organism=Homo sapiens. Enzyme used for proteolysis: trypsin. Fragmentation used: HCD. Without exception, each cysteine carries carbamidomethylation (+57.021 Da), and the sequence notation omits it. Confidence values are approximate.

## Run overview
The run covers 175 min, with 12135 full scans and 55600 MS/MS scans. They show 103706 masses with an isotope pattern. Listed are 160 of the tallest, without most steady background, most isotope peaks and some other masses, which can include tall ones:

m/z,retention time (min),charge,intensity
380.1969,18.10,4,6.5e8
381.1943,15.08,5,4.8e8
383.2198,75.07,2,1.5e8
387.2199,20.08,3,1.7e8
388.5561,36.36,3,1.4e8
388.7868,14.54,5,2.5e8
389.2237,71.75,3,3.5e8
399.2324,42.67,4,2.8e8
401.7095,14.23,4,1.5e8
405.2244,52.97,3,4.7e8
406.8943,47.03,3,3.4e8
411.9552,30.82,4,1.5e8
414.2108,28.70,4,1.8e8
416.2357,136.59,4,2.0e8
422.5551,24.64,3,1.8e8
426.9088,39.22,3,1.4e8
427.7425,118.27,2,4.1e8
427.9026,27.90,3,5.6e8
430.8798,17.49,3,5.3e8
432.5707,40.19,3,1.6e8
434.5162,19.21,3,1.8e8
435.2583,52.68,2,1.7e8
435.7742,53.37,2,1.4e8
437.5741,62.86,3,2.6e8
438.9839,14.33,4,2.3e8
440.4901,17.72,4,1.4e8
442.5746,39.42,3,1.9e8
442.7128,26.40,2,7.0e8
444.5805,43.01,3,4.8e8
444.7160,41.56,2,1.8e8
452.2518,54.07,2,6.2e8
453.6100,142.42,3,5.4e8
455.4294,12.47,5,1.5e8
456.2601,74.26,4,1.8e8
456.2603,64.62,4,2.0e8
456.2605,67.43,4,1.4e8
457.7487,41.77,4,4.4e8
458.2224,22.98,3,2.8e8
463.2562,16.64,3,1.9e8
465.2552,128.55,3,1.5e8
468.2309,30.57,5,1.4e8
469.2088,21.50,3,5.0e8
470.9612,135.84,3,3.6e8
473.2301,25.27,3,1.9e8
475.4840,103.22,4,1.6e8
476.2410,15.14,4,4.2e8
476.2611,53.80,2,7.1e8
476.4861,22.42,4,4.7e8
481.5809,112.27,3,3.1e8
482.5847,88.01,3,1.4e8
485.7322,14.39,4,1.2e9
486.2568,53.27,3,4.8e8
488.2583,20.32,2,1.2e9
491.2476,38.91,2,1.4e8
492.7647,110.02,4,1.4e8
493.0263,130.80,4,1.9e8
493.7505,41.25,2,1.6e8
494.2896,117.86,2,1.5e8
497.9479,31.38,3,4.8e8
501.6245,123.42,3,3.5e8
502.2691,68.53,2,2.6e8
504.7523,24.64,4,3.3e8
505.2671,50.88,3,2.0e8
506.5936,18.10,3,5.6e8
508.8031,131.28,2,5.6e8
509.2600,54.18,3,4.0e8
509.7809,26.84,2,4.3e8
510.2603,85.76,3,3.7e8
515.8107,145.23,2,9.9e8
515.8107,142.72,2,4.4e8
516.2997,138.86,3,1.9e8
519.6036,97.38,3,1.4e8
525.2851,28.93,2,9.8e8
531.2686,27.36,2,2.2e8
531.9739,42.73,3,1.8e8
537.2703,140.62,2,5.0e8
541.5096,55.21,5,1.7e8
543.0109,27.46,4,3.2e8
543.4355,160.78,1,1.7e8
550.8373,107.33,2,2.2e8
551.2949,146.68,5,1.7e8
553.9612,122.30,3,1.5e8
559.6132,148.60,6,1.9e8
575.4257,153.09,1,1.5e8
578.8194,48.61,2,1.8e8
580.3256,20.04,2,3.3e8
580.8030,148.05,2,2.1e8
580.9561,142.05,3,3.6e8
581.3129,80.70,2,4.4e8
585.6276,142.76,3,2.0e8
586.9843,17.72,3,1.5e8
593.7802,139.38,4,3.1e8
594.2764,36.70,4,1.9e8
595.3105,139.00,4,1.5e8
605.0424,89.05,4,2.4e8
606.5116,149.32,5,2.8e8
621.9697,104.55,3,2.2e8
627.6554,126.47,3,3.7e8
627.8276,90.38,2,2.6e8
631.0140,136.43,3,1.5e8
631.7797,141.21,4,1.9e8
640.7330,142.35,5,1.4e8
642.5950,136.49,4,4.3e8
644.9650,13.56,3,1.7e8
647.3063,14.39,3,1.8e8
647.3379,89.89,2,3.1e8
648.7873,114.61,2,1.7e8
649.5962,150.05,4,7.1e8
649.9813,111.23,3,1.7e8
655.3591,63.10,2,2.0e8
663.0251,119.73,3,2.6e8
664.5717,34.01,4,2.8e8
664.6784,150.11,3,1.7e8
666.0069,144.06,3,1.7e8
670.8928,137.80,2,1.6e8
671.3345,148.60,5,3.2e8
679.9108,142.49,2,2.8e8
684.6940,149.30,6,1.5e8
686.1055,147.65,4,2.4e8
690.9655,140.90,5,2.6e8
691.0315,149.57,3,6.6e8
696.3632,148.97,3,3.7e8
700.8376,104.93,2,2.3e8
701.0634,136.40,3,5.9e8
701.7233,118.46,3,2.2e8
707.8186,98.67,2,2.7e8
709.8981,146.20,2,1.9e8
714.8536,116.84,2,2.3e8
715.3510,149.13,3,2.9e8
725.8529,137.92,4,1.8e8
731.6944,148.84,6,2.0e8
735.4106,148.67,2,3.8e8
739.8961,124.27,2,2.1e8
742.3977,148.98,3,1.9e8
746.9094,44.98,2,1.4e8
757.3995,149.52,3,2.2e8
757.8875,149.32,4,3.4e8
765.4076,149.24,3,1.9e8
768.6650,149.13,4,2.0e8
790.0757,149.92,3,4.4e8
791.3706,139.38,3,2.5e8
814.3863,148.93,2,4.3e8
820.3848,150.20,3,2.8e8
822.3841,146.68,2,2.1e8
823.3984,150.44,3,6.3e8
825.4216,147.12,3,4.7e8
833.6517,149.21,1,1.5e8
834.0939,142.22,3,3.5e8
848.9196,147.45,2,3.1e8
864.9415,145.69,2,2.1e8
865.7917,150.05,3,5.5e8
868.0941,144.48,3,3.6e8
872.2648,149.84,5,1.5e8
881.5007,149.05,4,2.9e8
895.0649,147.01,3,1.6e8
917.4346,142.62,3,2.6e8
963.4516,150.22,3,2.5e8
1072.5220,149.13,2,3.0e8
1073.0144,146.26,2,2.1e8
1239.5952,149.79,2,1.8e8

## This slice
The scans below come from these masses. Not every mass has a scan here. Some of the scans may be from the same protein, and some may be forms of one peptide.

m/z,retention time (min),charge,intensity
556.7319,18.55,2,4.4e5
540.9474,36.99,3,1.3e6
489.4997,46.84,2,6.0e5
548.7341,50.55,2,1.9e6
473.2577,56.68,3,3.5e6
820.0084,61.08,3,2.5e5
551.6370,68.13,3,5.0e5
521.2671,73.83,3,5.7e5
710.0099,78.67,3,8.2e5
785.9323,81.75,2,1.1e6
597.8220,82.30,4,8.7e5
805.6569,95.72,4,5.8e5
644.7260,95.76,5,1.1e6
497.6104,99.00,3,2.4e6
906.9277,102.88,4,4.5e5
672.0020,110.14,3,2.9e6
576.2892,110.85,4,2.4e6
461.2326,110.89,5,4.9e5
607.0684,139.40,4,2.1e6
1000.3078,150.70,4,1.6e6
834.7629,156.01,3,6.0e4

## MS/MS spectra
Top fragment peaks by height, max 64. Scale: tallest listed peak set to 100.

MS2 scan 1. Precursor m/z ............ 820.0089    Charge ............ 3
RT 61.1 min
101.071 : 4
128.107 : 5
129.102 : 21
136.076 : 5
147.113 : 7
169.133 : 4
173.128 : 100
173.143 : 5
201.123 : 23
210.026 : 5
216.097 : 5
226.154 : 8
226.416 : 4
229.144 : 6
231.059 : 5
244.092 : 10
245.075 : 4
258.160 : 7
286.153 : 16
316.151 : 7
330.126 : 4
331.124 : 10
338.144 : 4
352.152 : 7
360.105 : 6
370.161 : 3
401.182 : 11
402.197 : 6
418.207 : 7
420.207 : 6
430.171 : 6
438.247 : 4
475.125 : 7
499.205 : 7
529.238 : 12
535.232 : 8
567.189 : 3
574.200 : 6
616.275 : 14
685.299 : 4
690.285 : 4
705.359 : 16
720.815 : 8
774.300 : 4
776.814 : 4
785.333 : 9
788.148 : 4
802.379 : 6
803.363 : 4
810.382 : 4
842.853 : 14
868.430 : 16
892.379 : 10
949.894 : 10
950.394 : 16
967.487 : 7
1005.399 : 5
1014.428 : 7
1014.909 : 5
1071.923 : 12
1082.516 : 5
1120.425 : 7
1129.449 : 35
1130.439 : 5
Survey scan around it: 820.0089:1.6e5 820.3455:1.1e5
Peaks accounted for: y1-H2O at 129.102, immonium Y at 136.076, y1 at 147.113, a2 at 173.128, b2 at 201.123, EN-CO internal at 216.097, DD internal at 231.059, EN internal at 244.092, DE internal at 245.075, b3 at 316.151, DVD internal at 330.126, DDED internal at 475.125, y7 at 705.359, y13++ at 720.815, b7 at 774.300, y14-NH3++ at 776.814, y14++ at 785.333, y15++ at 842.853, y8 at 868.430, y16++ at 892.379, y17++ at 949.894, y17++ M+1 at 950.394, y9 at 967.487, y18-H2O++ at 1005.399, y18++ at 1014.428, y19++ at 1071.923, y10 at 1082.516, y20-H2O++ at 1120.425, y20++ at 1129.449
Candidate peptides:
  SIDDEDVDENEDDVYGNSSGRK, 0.99
Source protein: Putative protein SNX29P2 (SNX29P2, Q8IUI4) (or a close relative)

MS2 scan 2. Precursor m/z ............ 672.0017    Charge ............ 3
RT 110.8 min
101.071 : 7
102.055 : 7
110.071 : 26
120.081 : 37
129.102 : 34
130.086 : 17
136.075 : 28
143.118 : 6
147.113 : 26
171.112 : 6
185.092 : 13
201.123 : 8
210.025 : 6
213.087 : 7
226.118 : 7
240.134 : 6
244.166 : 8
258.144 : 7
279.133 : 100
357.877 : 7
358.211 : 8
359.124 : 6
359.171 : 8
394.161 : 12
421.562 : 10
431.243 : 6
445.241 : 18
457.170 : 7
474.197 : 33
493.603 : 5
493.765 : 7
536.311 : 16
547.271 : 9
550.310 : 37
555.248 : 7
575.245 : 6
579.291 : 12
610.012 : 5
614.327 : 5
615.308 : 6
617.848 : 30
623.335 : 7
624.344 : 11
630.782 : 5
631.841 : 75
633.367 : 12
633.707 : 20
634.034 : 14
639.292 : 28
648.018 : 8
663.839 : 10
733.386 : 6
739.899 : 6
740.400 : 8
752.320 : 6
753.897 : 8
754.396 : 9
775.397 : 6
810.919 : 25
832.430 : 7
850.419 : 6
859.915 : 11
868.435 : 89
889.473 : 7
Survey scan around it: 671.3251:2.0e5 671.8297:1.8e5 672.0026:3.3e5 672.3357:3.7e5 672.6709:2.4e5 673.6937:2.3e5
Peaks accounted for: immonium H at 110.071, b2-NH3++ at 120.081, immonium Y at 136.075, DP-CO internal at 185.092, DP internal at 213.087, y2 at 279.133, PFN internal at 359.171, y3 at 394.161, b8++ at 445.241, PFND internal at 474.197, b9++ at 493.765, b10++ at 550.310, b11-NH3++ at 623.335, b11++ at 631.841, y6 at 752.320, b13++ at 753.897, b13++ M+1 at 754.396, b14++ at 810.919, b15-NH3++ at 859.915, b15++ at 868.435, b8 at 889.473
Candidate peptides:
  RVPRDAGHPLYPFNDPY, 0.90
Source protein: Aldo-keto reductase family 1 member A1 (AKR1A1, P14550)

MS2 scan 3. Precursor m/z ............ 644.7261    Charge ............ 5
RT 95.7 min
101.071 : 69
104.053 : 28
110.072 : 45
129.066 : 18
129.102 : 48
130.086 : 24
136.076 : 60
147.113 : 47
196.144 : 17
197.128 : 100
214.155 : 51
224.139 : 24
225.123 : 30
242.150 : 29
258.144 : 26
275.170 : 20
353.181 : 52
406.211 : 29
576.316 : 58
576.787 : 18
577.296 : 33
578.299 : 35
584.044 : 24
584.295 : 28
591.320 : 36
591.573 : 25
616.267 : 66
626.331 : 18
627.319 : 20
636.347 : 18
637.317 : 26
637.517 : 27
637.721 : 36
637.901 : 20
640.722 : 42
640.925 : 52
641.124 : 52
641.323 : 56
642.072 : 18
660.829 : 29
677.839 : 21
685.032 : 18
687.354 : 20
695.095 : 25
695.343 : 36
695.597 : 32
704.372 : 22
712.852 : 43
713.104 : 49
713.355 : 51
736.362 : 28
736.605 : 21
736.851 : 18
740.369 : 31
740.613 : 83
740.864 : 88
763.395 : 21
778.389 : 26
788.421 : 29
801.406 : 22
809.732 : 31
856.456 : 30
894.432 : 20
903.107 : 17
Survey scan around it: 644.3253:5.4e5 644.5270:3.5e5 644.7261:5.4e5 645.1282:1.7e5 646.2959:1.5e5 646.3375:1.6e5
Peaks accounted for: a1 at 101.071, immonium M at 104.053, immonium H at 110.072, y1-H2O at 129.102, y1-NH3 at 130.086, immonium Y at 136.076, y1 at 147.113, a2 at 214.155, b2-H2O at 224.139, b2-NH3 at 225.123, b2 at 242.150, y2-NH3 at 258.144, y2 at 275.170, b3-NH3 at 353.181, y3 at 406.211, y5 at 576.316, b7-H2O at 636.347, precursor-H2O^5 at 640.722, precursor-H2O^5 M+1 at 640.925, precursor-H2O^5 M+2 at 641.124, y11-NH3++ at 641.323, y6-NH3 at 687.354, y6 at 704.372, b13-H2O++ at 740.864, y19+++ at 809.732
Candidate peptides:
  QLQAAAAHWQQHQQHRVGFQYQGIMQK with an M+2 precursor, 0.90
Source protein: YLP motif-containing protein 1 (YLPM1, P49750)

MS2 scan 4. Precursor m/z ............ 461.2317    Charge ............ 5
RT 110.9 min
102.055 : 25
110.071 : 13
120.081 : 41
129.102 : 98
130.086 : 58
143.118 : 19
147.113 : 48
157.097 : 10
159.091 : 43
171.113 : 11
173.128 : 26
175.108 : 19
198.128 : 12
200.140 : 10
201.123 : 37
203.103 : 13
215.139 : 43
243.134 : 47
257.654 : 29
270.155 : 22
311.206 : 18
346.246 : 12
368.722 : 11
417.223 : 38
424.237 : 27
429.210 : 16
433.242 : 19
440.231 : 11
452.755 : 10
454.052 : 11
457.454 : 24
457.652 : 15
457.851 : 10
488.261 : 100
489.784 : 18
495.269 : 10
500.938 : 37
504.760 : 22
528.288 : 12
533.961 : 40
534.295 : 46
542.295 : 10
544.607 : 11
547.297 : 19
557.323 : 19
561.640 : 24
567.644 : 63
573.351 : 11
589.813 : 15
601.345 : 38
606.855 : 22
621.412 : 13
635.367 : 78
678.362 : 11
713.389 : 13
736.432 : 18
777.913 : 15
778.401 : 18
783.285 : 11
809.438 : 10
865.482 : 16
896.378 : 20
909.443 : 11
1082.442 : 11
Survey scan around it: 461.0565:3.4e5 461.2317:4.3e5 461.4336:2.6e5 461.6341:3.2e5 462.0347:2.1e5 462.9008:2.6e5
Peaks accounted for: immonium E at 102.055, immonium H at 110.071, immonium F at 120.081, y1-H2O at 129.102, y1-NH3 at 130.086, y1 at 147.113, immonium W at 159.091, a2 at 215.139, b2 at 243.134, y5++ at 311.206, y3 at 346.246, y6++ at 368.722, y7-H2O++ at 424.237, b3 at 429.210, y7++ at 433.242, y8++ at 489.784, b4 at 542.295, y14+++ at 544.607, y9++ at 547.297, y5 at 621.412, y6 at 736.432, y7 at 865.482
Candidate peptides:
  IEWLESHQDADIEDFKAKK, 0.99
Source protein: Endoplasmic reticulum chaperone BiP (HSPA5, P11021)

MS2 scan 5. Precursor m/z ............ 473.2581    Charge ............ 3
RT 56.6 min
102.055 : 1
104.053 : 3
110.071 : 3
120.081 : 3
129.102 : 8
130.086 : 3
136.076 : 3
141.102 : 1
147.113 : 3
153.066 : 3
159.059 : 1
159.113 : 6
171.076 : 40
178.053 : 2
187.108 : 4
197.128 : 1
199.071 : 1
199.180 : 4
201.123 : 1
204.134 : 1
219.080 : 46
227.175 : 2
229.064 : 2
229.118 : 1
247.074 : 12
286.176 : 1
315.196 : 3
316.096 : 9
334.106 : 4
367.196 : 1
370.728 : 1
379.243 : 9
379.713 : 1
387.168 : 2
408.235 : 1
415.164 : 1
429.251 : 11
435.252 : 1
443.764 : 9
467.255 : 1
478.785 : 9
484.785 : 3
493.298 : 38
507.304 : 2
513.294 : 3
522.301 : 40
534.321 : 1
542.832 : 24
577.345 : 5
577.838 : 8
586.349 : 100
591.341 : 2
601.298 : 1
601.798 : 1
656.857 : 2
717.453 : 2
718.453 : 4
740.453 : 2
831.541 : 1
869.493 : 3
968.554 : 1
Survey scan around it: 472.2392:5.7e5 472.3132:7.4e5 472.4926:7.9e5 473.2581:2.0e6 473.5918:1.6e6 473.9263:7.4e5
Peaks accounted for: immonium E at 102.055, immonium M at 104.053, y1-H2O at 129.102, y1-NH3 at 130.086, y1 at 147.113, SV-CO internal at 159.113, SV internal at 187.108, VE-CO internal at 201.123, a2 at 219.080, b2-H2O at 229.064, VE internal at 229.118, b2 at 247.074, SVV internal at 286.176, b3-H2O at 316.096, b3 at 334.106, y7-NH3++ at 370.728, y7++ at 379.243, b4-H2O at 415.164, y8-NH3++ at 435.252, y8++ at 443.764, precursor-H2O+++ at 467.255, y9-NH3++ at 484.785, y9++ at 493.298, y10-NH3++ at 534.321, y10++ at 542.832, y11-H2O++ at 577.345, y11-NH3++ at 577.838, y11++ at 586.349, y7-NH3 at 740.453, y8-NH3 at 869.493, y9-NH3 at 968.554
Candidate peptides:
  DMSVVEGGLRARK, 0.99
Source protein: Superkiller complex protein 2 (SKIC2, Q15477)

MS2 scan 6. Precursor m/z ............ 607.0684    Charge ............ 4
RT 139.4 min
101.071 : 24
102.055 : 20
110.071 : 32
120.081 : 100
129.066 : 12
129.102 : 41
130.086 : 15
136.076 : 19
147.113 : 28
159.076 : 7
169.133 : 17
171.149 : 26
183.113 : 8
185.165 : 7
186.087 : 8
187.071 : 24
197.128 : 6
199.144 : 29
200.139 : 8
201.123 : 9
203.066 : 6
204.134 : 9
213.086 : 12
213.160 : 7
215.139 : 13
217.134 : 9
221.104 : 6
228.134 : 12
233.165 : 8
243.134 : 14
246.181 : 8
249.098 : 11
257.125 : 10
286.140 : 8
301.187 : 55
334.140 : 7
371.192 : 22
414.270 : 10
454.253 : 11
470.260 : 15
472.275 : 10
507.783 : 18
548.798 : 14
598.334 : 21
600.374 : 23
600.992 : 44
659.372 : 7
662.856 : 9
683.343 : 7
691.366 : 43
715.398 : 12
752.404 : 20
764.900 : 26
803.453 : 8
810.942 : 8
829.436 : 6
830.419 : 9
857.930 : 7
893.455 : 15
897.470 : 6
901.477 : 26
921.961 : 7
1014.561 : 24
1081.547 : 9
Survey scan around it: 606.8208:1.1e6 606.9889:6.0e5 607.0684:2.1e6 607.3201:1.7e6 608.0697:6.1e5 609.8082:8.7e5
Peaks accounted for: immonium Q at 101.071, immonium E at 102.055, immonium H at 110.071, immonium F at 120.081, GA internal at 129.066, y1-H2O at 129.102, y1-NH3 at 130.086, y1 at 147.113, GE-CO internal at 159.076, VI-CO internal at 185.165, GAG internal at 186.087, GE internal at 187.071, QV-CO internal at 200.139, y2 at 204.134, VI internal at 213.160, a2 at 215.139, QV internal at 228.134, b2 at 243.134, GEV internal at 286.140, y3 at 301.187, GEF internal at 334.140, b3 at 371.192, y4 at 414.270, b4 at 470.260, y10++ at 548.798, y11++ at 598.334, y12++ at 662.856, y13++ at 691.366, y14++ at 764.900, y16++ at 857.930, y17++ at 893.455, b9 at 897.470, y18++ at 921.961
Candidate peptides:
  IEQVIGAGEFGEVCSGHLKLPGK, 0.99
Source protein: Ephrin type-B receptor 2 (EPHB2, P29323)

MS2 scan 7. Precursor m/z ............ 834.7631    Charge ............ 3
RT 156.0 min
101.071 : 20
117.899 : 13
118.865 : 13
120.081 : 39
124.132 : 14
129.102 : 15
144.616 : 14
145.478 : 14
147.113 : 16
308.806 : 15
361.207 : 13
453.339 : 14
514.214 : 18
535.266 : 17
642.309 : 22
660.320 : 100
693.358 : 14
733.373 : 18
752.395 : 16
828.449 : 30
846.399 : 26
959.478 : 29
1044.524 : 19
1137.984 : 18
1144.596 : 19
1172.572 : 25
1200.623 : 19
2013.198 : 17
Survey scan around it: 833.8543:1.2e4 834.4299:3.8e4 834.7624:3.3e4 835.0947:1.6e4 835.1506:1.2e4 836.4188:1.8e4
Peaks accounted for: no ion series assigned
Candidate peptides: not identified

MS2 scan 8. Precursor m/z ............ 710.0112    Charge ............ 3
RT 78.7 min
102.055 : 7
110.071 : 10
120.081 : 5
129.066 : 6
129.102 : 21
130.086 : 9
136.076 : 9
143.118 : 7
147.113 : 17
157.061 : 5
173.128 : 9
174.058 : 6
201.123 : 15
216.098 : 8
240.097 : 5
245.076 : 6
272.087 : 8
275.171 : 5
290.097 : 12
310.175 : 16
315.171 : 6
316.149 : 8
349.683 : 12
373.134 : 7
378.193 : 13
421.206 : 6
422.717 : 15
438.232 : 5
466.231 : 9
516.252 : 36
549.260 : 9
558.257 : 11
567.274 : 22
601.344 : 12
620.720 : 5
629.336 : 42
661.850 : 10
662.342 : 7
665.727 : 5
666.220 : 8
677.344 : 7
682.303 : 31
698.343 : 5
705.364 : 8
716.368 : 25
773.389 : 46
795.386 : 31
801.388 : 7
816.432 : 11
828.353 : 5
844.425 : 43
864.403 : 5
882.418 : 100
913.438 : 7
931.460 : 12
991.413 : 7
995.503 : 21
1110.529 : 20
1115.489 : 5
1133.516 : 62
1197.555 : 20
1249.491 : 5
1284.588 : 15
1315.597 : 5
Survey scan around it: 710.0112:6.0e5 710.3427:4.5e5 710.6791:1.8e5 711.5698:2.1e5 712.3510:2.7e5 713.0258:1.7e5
Peaks accounted for: immonium E at 102.055, GA internal at 129.066, y1-H2O at 129.102, y1-NH3 at 130.086, immonium Y at 136.076, y1 at 147.113, IS-CO internal at 173.128, IS internal at 201.123, SGA internal at 216.098, DE internal at 245.076, SSD-H2O internal at 272.087, SSD internal at 290.097, y2 at 310.175, SDI internal at 316.149, b7-H2O++ at 349.683, DEQ internal at 373.134, b8-H2O++ at 378.193, y3-NH3 at 421.206, b9++ at 422.717, y3 at 438.232, b10++ at 466.231, b5 at 516.252, y4-H2O at 549.260, b12-H2O++ at 558.257, y4 at 567.274, a6 at 601.344, b6 at 629.336, y5 at 682.303, b7 at 716.368, b8 at 773.389, y6 at 795.386, a9 at 816.432, b9 at 844.425, y7-H2O at 864.403, y7 at 882.418, b10 at 931.460, y8 at 995.503, y9 at 1110.529, b12 at 1133.516, y10 at 1197.555, y11 at 1284.588
Candidate peptides:
  RTGSNISGASSDISLDEQYK, 0.99
Source protein: Oxysterol-binding protein 1 (OSBP, P22059)

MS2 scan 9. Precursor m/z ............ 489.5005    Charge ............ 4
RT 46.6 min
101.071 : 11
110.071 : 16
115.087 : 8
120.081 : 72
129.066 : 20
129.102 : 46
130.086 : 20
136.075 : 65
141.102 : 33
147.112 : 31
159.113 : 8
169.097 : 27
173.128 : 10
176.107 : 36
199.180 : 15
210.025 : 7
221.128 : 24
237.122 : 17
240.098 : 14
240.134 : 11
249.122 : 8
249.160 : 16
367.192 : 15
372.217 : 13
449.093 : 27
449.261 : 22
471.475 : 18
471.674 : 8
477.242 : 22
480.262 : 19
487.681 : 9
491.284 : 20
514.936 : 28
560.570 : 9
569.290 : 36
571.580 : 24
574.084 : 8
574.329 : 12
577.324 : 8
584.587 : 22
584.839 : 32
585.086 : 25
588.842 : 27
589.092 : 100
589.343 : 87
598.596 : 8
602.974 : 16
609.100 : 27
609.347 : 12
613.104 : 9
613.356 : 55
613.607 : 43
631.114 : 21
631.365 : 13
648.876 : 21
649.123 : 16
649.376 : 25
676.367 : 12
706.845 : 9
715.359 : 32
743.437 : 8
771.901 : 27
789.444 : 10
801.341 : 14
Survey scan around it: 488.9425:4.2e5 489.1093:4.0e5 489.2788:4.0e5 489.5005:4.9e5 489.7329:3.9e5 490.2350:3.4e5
Peaks accounted for: immonium Q at 101.071, immonium F at 120.081, y1-H2O at 129.102, y1-NH3 at 130.086, immonium Y at 136.075, y1 at 147.112, a2 at 221.128, b2 at 249.122, y14+++ at 477.242, y15+++ at 514.936, y16+++ at 569.290, y17+++ at 602.974, y14-NH3++ at 706.845, y14++ at 715.359, y15++ at 771.901
Candidate peptides:
  FTYLGSQDRARPPSGSSK with an M+1 precursor, 0.70
Source protein: Zinc finger CCCH-type antiviral protein 1 (ZC3HAV1, Q7Z2W4), if the peptide is right

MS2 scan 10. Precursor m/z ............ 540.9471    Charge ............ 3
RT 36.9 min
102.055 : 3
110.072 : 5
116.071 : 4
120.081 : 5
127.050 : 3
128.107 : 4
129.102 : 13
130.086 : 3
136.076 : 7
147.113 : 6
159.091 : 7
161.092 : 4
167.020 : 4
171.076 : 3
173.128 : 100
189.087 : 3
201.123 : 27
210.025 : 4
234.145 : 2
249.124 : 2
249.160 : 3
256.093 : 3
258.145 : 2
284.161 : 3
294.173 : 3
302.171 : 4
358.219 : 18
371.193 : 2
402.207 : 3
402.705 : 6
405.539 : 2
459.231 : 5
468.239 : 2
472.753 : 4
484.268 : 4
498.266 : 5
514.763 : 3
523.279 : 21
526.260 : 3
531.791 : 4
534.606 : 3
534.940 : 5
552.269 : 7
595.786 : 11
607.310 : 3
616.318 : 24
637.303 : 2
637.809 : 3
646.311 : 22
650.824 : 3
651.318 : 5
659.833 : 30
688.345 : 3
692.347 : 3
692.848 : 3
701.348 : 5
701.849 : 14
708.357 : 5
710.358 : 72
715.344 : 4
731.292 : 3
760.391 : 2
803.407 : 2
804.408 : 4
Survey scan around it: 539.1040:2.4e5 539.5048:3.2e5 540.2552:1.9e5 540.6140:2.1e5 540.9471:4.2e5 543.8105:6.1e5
Peaks accounted for: y1-H2O at 129.102, y1-NH3 at 130.086, y1 at 147.113, immonium W at 159.091, TS-CO internal at 161.092, TS-H2O internal at 171.076, a2 at 173.128, TS internal at 189.087, b2 at 201.123, b3-H2O at 284.161, b3 at 302.171, y6++ at 358.219, b4-H2O at 371.193, y8++ at 472.753, y9-NH3++ at 514.763, y9++ at 523.279, precursor-H2O+++ at 534.606, precursor-NH3+++ at 534.940, y10-H2O++ at 607.310, y10++ at 616.318, y11-H2O++ at 650.824, y11-NH3++ at 651.318, y11++ at 659.833, y12-H2O++ at 701.348, y12-NH3++ at 701.849, y12++ at 710.358
Candidate peptides:
  SLTSWTNDQGARRK with an M+1 precursor, 0.99
Source protein: Zinc finger CCCH-type antiviral protein 1 (ZC3HAV1, Q7Z2W4)

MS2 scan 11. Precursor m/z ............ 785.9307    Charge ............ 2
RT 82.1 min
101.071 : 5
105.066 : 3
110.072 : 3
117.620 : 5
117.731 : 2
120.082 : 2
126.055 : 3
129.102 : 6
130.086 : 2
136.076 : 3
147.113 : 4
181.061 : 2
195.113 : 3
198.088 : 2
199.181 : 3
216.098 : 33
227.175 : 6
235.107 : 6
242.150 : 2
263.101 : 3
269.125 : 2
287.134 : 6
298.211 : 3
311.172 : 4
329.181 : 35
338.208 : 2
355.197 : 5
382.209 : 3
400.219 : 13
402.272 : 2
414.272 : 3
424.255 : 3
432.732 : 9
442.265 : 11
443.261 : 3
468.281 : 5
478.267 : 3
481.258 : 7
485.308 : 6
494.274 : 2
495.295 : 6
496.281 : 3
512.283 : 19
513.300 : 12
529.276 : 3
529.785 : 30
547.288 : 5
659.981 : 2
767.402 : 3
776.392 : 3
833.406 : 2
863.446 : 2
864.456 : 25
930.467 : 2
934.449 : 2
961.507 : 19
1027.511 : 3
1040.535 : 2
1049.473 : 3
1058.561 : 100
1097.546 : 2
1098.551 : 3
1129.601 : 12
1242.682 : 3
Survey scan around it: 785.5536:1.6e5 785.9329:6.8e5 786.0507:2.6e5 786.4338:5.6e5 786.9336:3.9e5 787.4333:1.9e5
Peaks accounted for: immonium Q at 101.071, y1-H2O at 129.102, y1-NH3 at 130.086, y1 at 147.113, PP internal at 195.113, b2-H2O at 198.088, LL-CO internal at 199.181, b2 at 216.098, LL internal at 227.175, QL internal at 242.150, PGN internal at 269.125, LLA internal at 298.211, b3-H2O at 311.172, b3 at 329.181, a4 at 414.272, b4-H2O at 424.255, y9++ at 432.732, b4 at 442.265, y10++ at 481.258, a5 at 485.308, b5-H2O at 495.295, y5 at 512.283, b5 at 513.300, y11++ at 529.785, PPPPSA internal at 547.288, y8 at 767.402, y9 at 864.456, y10 at 961.507, y11 at 1058.561, y12 at 1129.601, y13 at 1242.682
Candidate peptides:
  SQLLAPPPPSAPPGNK, 0.99
Source protein: YLP motif-containing protein 1 (YLPM1, P49750)

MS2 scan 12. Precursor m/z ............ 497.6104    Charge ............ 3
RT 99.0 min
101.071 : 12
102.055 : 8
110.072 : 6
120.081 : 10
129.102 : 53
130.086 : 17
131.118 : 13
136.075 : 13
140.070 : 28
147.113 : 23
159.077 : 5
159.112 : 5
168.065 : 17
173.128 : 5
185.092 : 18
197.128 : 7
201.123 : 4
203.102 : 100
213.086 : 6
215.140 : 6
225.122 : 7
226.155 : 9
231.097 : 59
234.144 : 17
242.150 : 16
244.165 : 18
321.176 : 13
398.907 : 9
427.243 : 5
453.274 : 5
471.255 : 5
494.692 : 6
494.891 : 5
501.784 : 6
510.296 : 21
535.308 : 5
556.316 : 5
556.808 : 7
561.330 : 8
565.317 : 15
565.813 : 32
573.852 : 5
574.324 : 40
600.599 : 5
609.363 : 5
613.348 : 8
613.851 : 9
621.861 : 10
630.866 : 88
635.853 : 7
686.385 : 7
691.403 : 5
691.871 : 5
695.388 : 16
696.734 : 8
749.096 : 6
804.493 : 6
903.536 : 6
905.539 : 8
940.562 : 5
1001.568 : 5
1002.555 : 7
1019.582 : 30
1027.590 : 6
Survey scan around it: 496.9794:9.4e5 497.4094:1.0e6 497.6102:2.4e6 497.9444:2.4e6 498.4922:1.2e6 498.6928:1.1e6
Peaks accounted for: immonium Q at 101.071, immonium E at 102.055, y1-H2O at 129.102, y1-NH3 at 130.086, y1 at 147.113, LS-CO internal at 173.128, TL-H2O internal at 197.128, LS internal at 201.123, a2 at 203.102, b2-H2O at 213.086, TL internal at 215.140, b2 at 231.097, y2 at 234.144, LQ internal at 242.150, y3 at 321.176, y8++ at 453.274, y9-NH3++ at 501.784, y9++ at 510.296, y5 at 535.308, y10-H2O++ at 565.317, y10-NH3++ at 565.813, y10++ at 574.324, y11-H2O++ at 621.861, y11++ at 630.866, y12-H2O++ at 686.385, y6 at 691.403, y12++ at 695.388, y7 at 804.493, y8 at 905.539, y9-H2O at 1001.568, y9-NH3 at 1002.555, y9 at 1019.582
Candidate peptides:
  TELQNTLRTLSSK, 0.99
Source protein: Oxysterol-binding protein 1 (OSBP, P22059)

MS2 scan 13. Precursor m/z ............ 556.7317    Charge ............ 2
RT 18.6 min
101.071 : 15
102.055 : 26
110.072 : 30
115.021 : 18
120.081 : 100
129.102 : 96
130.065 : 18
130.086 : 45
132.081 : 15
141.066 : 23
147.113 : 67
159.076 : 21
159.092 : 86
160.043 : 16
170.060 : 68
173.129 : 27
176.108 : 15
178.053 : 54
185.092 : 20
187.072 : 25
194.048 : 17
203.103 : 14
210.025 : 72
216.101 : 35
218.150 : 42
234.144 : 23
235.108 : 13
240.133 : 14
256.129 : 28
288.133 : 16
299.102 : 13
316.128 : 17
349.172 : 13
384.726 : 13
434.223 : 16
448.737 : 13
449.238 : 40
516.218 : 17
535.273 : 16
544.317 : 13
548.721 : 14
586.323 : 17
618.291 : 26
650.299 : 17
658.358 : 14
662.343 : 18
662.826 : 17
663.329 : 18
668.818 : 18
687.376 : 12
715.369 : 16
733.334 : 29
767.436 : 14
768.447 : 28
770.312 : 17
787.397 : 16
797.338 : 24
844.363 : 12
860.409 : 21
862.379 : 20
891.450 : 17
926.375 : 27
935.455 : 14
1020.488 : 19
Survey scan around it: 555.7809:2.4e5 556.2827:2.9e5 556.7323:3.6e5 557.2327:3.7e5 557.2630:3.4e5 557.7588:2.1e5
Peaks accounted for: immonium E at 102.055, y1-H2O at 129.102, y1-NH3 at 130.086, y1 at 147.113, immonium W at 159.092, y2 at 218.150, a2 at 288.133, b2 at 316.128, y4 at 434.223, y5 at 535.273, y6 at 650.299, y7-CH4SO at 733.334, y7 at 797.338, y8-CH4SO at 862.379, y8 at 926.375
Candidate peptides:
  WEM[+15.9949]DTSEAK, 0.99
Source protein: YLP motif-containing protein 1 (YLPM1, P49750)

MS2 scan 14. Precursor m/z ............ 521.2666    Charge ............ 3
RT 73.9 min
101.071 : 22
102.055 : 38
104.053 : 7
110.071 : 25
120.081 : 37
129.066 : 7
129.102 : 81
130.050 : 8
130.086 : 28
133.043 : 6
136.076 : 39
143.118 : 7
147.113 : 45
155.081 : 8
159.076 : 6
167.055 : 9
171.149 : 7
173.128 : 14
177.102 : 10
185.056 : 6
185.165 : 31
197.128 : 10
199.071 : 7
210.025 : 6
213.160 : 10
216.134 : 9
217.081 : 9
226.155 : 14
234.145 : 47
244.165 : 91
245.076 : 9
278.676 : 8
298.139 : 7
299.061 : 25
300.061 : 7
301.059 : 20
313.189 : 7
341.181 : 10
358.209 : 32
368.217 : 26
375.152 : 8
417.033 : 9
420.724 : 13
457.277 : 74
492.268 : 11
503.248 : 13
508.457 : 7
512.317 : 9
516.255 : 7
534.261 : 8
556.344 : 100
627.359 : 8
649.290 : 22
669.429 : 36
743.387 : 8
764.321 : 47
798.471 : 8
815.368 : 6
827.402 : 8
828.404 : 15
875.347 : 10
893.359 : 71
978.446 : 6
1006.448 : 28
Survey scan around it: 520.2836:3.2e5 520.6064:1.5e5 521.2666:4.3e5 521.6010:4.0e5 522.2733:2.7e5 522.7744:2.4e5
Peaks accounted for: immonium E at 102.055, immonium F at 120.081, y1-H2O at 129.102, y1-NH3 at 130.086, y1 at 147.113, LV-CO internal at 185.165, LV internal at 213.160, DE-CO internal at 217.081, y2-H2O at 226.155, y2 at 244.165, DE internal at 245.076, y5++ at 278.676, VVN internal at 313.189, y3-NH3 at 341.181, y3 at 358.209, y4 at 457.277, b6-H2O at 516.255, b6 at 534.261, y5 at 556.344, b7 at 649.290, y6 at 669.429, b8 at 764.321, y7 at 798.471, b9-H2O at 875.347, b9 at 893.359, a10 at 978.446, b10 at 1006.448
Candidate peptides:
  KGFGGSDDELVVNPK, 0.99
Source protein: GATOR1 complex protein DEPDC5 (DEPDC5, O75140)

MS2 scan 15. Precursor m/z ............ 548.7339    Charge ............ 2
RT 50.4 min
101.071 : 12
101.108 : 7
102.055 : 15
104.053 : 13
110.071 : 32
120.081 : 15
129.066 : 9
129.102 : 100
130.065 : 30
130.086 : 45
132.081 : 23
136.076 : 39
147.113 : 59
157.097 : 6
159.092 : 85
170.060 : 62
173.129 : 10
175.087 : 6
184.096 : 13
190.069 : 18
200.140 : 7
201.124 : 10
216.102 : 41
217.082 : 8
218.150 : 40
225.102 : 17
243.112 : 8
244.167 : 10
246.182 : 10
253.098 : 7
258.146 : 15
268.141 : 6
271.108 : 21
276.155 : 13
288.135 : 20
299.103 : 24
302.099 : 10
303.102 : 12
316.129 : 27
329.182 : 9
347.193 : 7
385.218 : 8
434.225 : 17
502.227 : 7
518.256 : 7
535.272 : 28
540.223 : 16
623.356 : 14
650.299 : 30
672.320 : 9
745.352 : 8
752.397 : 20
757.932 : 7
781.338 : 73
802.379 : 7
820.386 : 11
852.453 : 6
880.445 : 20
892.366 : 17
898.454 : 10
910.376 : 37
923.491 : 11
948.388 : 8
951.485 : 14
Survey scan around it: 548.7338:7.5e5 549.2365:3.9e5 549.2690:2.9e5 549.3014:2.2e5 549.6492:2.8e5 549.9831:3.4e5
Compared with scan 13, the neutral mass is about 16.00 Da lighter. Recurring here: that scan's b2, y1, y2, y4, y5 and y6. Moved by the same mass: that scan's y7 to 781.338, y8 to 910.376.
Peaks accounted for: immonium K at 101.108, immonium E at 102.055, immonium M at 104.053, y1-H2O at 129.102, y1-NH3 at 130.086, y1 at 147.113, immonium W at 159.092, y2-H2O at 200.140, y2-NH3 at 201.124, DT internal at 217.082, y2 at 218.150, y5++ at 268.141, a2 at 288.135, b2 at 316.129, y3-H2O at 329.182, y3 at 347.193, y4 at 434.225, y5 at 535.272, precursor-NH3++ at 540.223, y6 at 650.299, y7 at 781.338, y8-H2O at 892.366, y8 at 910.376
Candidate peptides:
  WEMDTSEAK, 0.99
Source protein: YLP motif-containing protein 1 (YLPM1, P49750)

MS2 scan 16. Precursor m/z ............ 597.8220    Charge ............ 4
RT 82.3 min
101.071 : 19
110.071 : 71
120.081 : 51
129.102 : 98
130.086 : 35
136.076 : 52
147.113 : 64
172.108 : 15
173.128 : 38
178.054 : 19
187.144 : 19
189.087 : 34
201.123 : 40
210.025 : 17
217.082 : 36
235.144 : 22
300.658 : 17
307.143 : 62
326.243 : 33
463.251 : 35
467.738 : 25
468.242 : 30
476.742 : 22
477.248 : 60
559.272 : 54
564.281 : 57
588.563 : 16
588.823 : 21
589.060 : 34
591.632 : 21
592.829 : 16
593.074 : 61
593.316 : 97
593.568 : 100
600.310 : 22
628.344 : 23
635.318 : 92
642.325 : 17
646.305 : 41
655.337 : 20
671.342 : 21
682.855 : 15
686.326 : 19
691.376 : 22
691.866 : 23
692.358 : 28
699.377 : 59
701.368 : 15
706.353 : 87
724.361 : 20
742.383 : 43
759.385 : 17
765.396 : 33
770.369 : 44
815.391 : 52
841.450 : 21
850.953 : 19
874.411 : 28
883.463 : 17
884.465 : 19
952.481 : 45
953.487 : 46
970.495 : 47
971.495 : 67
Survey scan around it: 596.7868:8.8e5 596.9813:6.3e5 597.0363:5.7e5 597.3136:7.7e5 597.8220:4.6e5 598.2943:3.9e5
Peaks accounted for: a1 at 101.071, immonium H at 110.071, immonium F at 120.081, y1-H2O at 129.102, y1-NH3 at 130.086, y1 at 147.113, a2 at 172.108, y6++ at 300.658, y5 at 463.251, precursor-NH3++++ at 593.316, precursor-NH3++++ M+1 at 593.568, y6 at 600.310, b11-NH3++ at 642.325, y7 at 671.342, b12-H2O++ at 691.376, b12-NH3++ at 691.866, y19+++ at 692.358, y8 at 742.383, b13-NH3++ at 765.396, y9 at 841.450, y10-NH3 at 971.495
Candidate peptides:
  QAILHLERHDSVFVAAHTSAGK with an M+1 precursor, 0.90
Source protein: Superkiller complex protein 2 (SKIC2, Q15477)

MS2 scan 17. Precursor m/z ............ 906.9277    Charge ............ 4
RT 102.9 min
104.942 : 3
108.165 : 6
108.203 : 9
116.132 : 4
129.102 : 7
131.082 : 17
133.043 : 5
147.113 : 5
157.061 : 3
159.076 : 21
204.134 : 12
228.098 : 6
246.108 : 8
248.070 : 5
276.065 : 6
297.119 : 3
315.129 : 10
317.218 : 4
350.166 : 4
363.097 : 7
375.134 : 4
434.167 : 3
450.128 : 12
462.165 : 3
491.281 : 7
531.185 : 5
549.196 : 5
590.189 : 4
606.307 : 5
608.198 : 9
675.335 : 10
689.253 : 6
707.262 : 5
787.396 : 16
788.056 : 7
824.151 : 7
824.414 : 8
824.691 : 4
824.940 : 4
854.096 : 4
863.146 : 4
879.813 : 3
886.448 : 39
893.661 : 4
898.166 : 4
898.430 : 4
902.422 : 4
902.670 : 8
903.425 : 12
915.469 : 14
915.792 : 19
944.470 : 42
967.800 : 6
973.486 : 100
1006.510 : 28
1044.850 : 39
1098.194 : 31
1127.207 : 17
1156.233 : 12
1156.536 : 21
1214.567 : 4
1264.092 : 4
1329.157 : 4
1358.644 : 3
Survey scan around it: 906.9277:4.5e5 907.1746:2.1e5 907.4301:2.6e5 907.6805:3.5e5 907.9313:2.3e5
Peaks accounted for: y1-H2O at 129.102, a2 at 131.082, immonium C(cam) at 133.043, y1 at 147.113, b2 at 159.076, y2 at 204.134, b3-H2O at 228.098, b3 at 246.108, SC internal at 248.070, CD internal at 276.065, b4-H2O at 315.129, y3 at 317.218, SCD internal at 363.097, CDV internal at 375.134, SSCD internal at 450.128, SCDV internal at 462.165, y5 at 491.281, b6-H2O at 590.189, y6 at 606.307, b6 at 608.198, y13++ at 675.335, b7-H2O at 689.253, b7 at 707.262, y22+++ at 787.396, y24+++ at 854.096, y25+++ at 886.448, precursor-H2O++++ at 902.422, precursor-NH3++++ at 902.670, y17++ at 903.425, y26+++ at 915.469, y27+++ at 944.470, y28+++ at 973.486, y29+++ at 1006.510, y30+++ at 1044.850, y31+++ at 1098.194, y32+++ at 1127.207, y25++ at 1329.157
Candidate peptides:
  SASSCDVSSSPSLPSRTLPTEEVRSQASDDSSLGK, 0.99
Source protein: GATOR1 complex protein DEPDC5 (DEPDC5, O75140)

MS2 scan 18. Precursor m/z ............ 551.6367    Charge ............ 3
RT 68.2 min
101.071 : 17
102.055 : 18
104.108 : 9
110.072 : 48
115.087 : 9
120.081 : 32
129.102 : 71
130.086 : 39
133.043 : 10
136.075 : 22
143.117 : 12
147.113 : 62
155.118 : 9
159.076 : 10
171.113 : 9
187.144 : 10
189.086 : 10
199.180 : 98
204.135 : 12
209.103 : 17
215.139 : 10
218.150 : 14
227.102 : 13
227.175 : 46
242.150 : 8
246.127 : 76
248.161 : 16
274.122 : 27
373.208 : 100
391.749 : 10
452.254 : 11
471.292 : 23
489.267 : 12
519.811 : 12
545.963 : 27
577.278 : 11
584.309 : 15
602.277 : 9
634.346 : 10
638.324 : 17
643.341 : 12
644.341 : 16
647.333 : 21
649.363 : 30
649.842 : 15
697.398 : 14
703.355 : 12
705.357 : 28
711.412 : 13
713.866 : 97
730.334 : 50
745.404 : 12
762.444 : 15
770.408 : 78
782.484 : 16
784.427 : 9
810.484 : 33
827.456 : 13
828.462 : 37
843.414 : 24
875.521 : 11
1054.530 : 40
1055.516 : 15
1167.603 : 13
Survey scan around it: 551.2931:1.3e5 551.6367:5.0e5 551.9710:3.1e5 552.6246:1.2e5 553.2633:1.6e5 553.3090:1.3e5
Peaks accounted for: immonium Q at 101.071, immonium E at 102.055, y1-H2O at 129.102, y1-NH3 at 130.086, AV-CO internal at 143.117, y1 at 147.113, AV internal at 171.113, a2 at 199.180, PE internal at 227.102, b2 at 227.175, LQ internal at 242.150, y3 at 373.208, precursor-NH3+++ at 545.963, y5 at 602.277, y12++ at 649.842, y13-NH3++ at 705.357, b6 at 711.412, y13++ at 713.866, y7 at 730.334, y14++ at 770.408, a7 at 782.484, b7 at 810.484, y8 at 843.414
Candidate peptides:
  ILQERAVLGANDPEK, 0.99
Source protein: Sterol-4-alpha-carboxylate 3-dehydrogenase, decarboxylating (NSDHL, Q15738)

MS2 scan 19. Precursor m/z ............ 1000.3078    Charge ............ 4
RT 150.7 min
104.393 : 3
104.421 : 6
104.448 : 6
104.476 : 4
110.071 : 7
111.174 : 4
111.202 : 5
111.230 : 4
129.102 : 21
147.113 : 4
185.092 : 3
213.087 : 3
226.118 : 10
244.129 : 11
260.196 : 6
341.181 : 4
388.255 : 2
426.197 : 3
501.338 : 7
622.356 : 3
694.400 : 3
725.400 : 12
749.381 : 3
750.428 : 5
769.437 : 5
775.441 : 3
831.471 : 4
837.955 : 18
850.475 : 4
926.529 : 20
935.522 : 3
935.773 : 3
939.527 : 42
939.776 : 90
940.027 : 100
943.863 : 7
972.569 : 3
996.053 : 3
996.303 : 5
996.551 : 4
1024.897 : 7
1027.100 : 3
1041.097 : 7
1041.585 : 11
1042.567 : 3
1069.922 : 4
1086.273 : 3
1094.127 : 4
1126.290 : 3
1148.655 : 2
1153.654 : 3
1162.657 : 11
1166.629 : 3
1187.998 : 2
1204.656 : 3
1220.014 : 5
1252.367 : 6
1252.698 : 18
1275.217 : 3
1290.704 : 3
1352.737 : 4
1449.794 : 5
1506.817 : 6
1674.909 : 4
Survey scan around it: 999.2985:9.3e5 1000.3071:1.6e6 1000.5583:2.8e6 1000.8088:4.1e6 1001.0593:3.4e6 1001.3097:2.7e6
Peaks accounted for: immonium H at 110.071, y1-H2O at 129.102, y1 at 147.113, b2-H2O at 226.118, b2 at 244.129, y2 at 260.196, b3 at 341.181, y3 at 388.255, DPVN internal at 426.197, y4 at 501.338, b6 at 622.356, y13++ at 725.400, b22+++ at 775.441, b24+++ at 831.471, y16++ at 837.955, b25+++ at 850.475, y8 at 926.529, y36++++ at 939.527, y36++++ M+1 at 939.776, y36++++ M+2 at 940.027, precursor-NH3++++ at 996.053, precursor-NH3++++ M+1 at 996.303, precursor-NH3++++ M+2 at 996.551, b30+++ at 1024.897, b21++ at 1094.127, y32+++ at 1126.290, b22-H2O++ at 1153.654, b22++ at 1162.657, b34+++ at 1166.629, y35+++ at 1220.014, y36+++ at 1252.367, y36+++ M+1 at 1252.698, b25++ at 1275.217, y37+++ at 1290.704, y12 at 1352.737, y13 at 1449.794, y14 at 1506.817, y16 at 1674.909
Candidate peptides:
  KDPPLAAVTTAVQELLRLAQAHPAGPPTLDPVNDLQLK, 0.90
Source protein: Superkiller complex protein 2 (SKIC2, Q15477)

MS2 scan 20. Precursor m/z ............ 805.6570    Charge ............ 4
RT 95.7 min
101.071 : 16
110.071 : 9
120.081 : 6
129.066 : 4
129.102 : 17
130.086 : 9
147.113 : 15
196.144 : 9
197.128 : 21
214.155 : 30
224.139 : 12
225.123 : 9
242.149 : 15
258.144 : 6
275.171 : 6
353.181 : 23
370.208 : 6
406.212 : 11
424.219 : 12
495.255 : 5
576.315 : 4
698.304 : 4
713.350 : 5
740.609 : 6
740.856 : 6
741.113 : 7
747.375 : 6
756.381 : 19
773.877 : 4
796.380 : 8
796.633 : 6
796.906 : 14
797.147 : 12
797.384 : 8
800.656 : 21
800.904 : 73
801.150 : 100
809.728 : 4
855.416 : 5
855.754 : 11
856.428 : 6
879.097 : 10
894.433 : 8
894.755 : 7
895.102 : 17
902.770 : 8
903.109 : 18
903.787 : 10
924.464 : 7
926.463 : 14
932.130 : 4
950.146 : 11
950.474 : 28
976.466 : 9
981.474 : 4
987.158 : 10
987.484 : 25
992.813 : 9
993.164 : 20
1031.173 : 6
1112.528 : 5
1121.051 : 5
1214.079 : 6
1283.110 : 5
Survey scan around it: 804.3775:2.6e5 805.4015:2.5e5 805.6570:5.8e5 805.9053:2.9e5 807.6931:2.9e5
Peaks accounted for: a1 at 101.071, immonium H at 110.071, immonium F at 120.081, y1-H2O at 129.102, y1-NH3 at 130.086, y1 at 147.113, a2 at 214.155, b2-H2O at 224.139, b2-NH3 at 225.123, b2 at 242.149, y2-NH3 at 258.144, y2 at 275.171, b3-NH3 at 353.181, b3 at 370.208, y3 at 406.212, b4-NH3 at 424.219, b5-NH3 at 495.255, y5 at 576.315, b13-H2O++ at 740.856, precursor-H2O++++ at 800.656, precursor-NH3++++ at 800.904, precursor-NH3++++ M+1 at 801.150, y19+++ at 809.728, y20+++ at 855.416, y20+++ M+1 at 855.754, y21+++ at 879.097, y22+++ at 902.770, y22+++ M+1 at 903.109, y15++ at 924.464, y23+++ at 926.463, y24+++ at 950.146, y24+++ M+1 at 950.474, y25+++ at 992.813, y18-NH3++ at 1112.528, y18++ at 1121.051, y19++ at 1214.079
Candidate peptides:
  QLQAAAAHWQQHQQHRVGFQYQGIMQK with an M+2 precursor, 0.99
Source protein: YLP motif-containing protein 1 (YLPM1, P49750)

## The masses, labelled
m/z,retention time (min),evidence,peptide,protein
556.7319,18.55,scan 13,WEM[+15.9949]DTSEAK,YLPM1
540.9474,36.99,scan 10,SLTSWTNDQGARRK with an M+1 precursor,ZC3HAV1
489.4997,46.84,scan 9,FTYLGSQDRARPPSGSSK with an M+1 precursor (uncertain),"ZC3HAV1, if the peptide is right"
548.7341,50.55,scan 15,WEMDTSEAK,YLPM1
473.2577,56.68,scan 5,DMSVVEGGLRARK,SKIC2
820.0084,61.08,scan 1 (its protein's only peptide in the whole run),SIDDEDVDENEDDVYGNSSGRK,SNX29P2 (or a close relative) (rests on one peptide)
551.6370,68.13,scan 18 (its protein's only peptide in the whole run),ILQERAVLGANDPEK,NSDHL (rests on one peptide)
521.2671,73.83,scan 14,KGFGGSDDELVVNPK,DEPDC5
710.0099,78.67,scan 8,RTGSNISGASSDISLDEQYK,OSBP
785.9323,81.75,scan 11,SQLLAPPPPSAPPGNK,YLPM1
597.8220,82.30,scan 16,QAILHLERHDSVFVAAHTSAGK with an M+1 precursor,SKIC2
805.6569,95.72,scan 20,QLQAAAAHWQQHQQHRVGFQYQGIMQK with an M+2 precursor,YLPM1
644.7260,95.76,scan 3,QLQAAAAHWQQHQQHRVGFQYQGIMQK with an M+2 precursor,YLPM1
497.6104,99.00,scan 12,TELQNTLRTLSSK,OSBP
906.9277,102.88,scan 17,SASSCDVSSSPSLPSRTLPTEEVRSQASDDSSLGK,DEPDC5
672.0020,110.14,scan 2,RVPRDAGHPLYPFNDPY,AKR1A1
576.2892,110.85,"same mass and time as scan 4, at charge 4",IEWLESHQDADIEDFKAKK,HSPA5
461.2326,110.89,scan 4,IEWLESHQDADIEDFKAKK,HSPA5
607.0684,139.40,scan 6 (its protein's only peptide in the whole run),IEQVIGAGEFGEVCSGHLKLPGK,EPHB2 (rests on one peptide)
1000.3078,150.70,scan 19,KDPPLAAVTTAVQELLRLAQAHPAGPPTLDPVNDLQLK,SKIC2
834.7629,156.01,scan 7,not assigned,-

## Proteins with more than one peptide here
- Scans 3, 11, 13, 15 and 20: 3 peptides of YLP motif-containing protein 1 (YLPM1, P49750). These scans cover residues 242-257, 382-408 and 2045-2053 of its 2146 residues.
- Scans 5, 16 and 19: 3 peptides of Superkiller complex protein 2 (SKIC2, Q15477). These scans cover residues 317-338 and 954-1004 of its 1246 residues.
- Scans 8 and 12: 2 peptides of Oxysterol-binding protein 1 (OSBP, P22059). These scans cover residues 205-217 and 376-395 of its 807 residues.
- Scans 14 and 17: 2 peptides of GATOR1 complex protein DEPDC5 (DEPDC5, O75140). These scans cover residues 14-28 and 494-528 of its 1603 residues.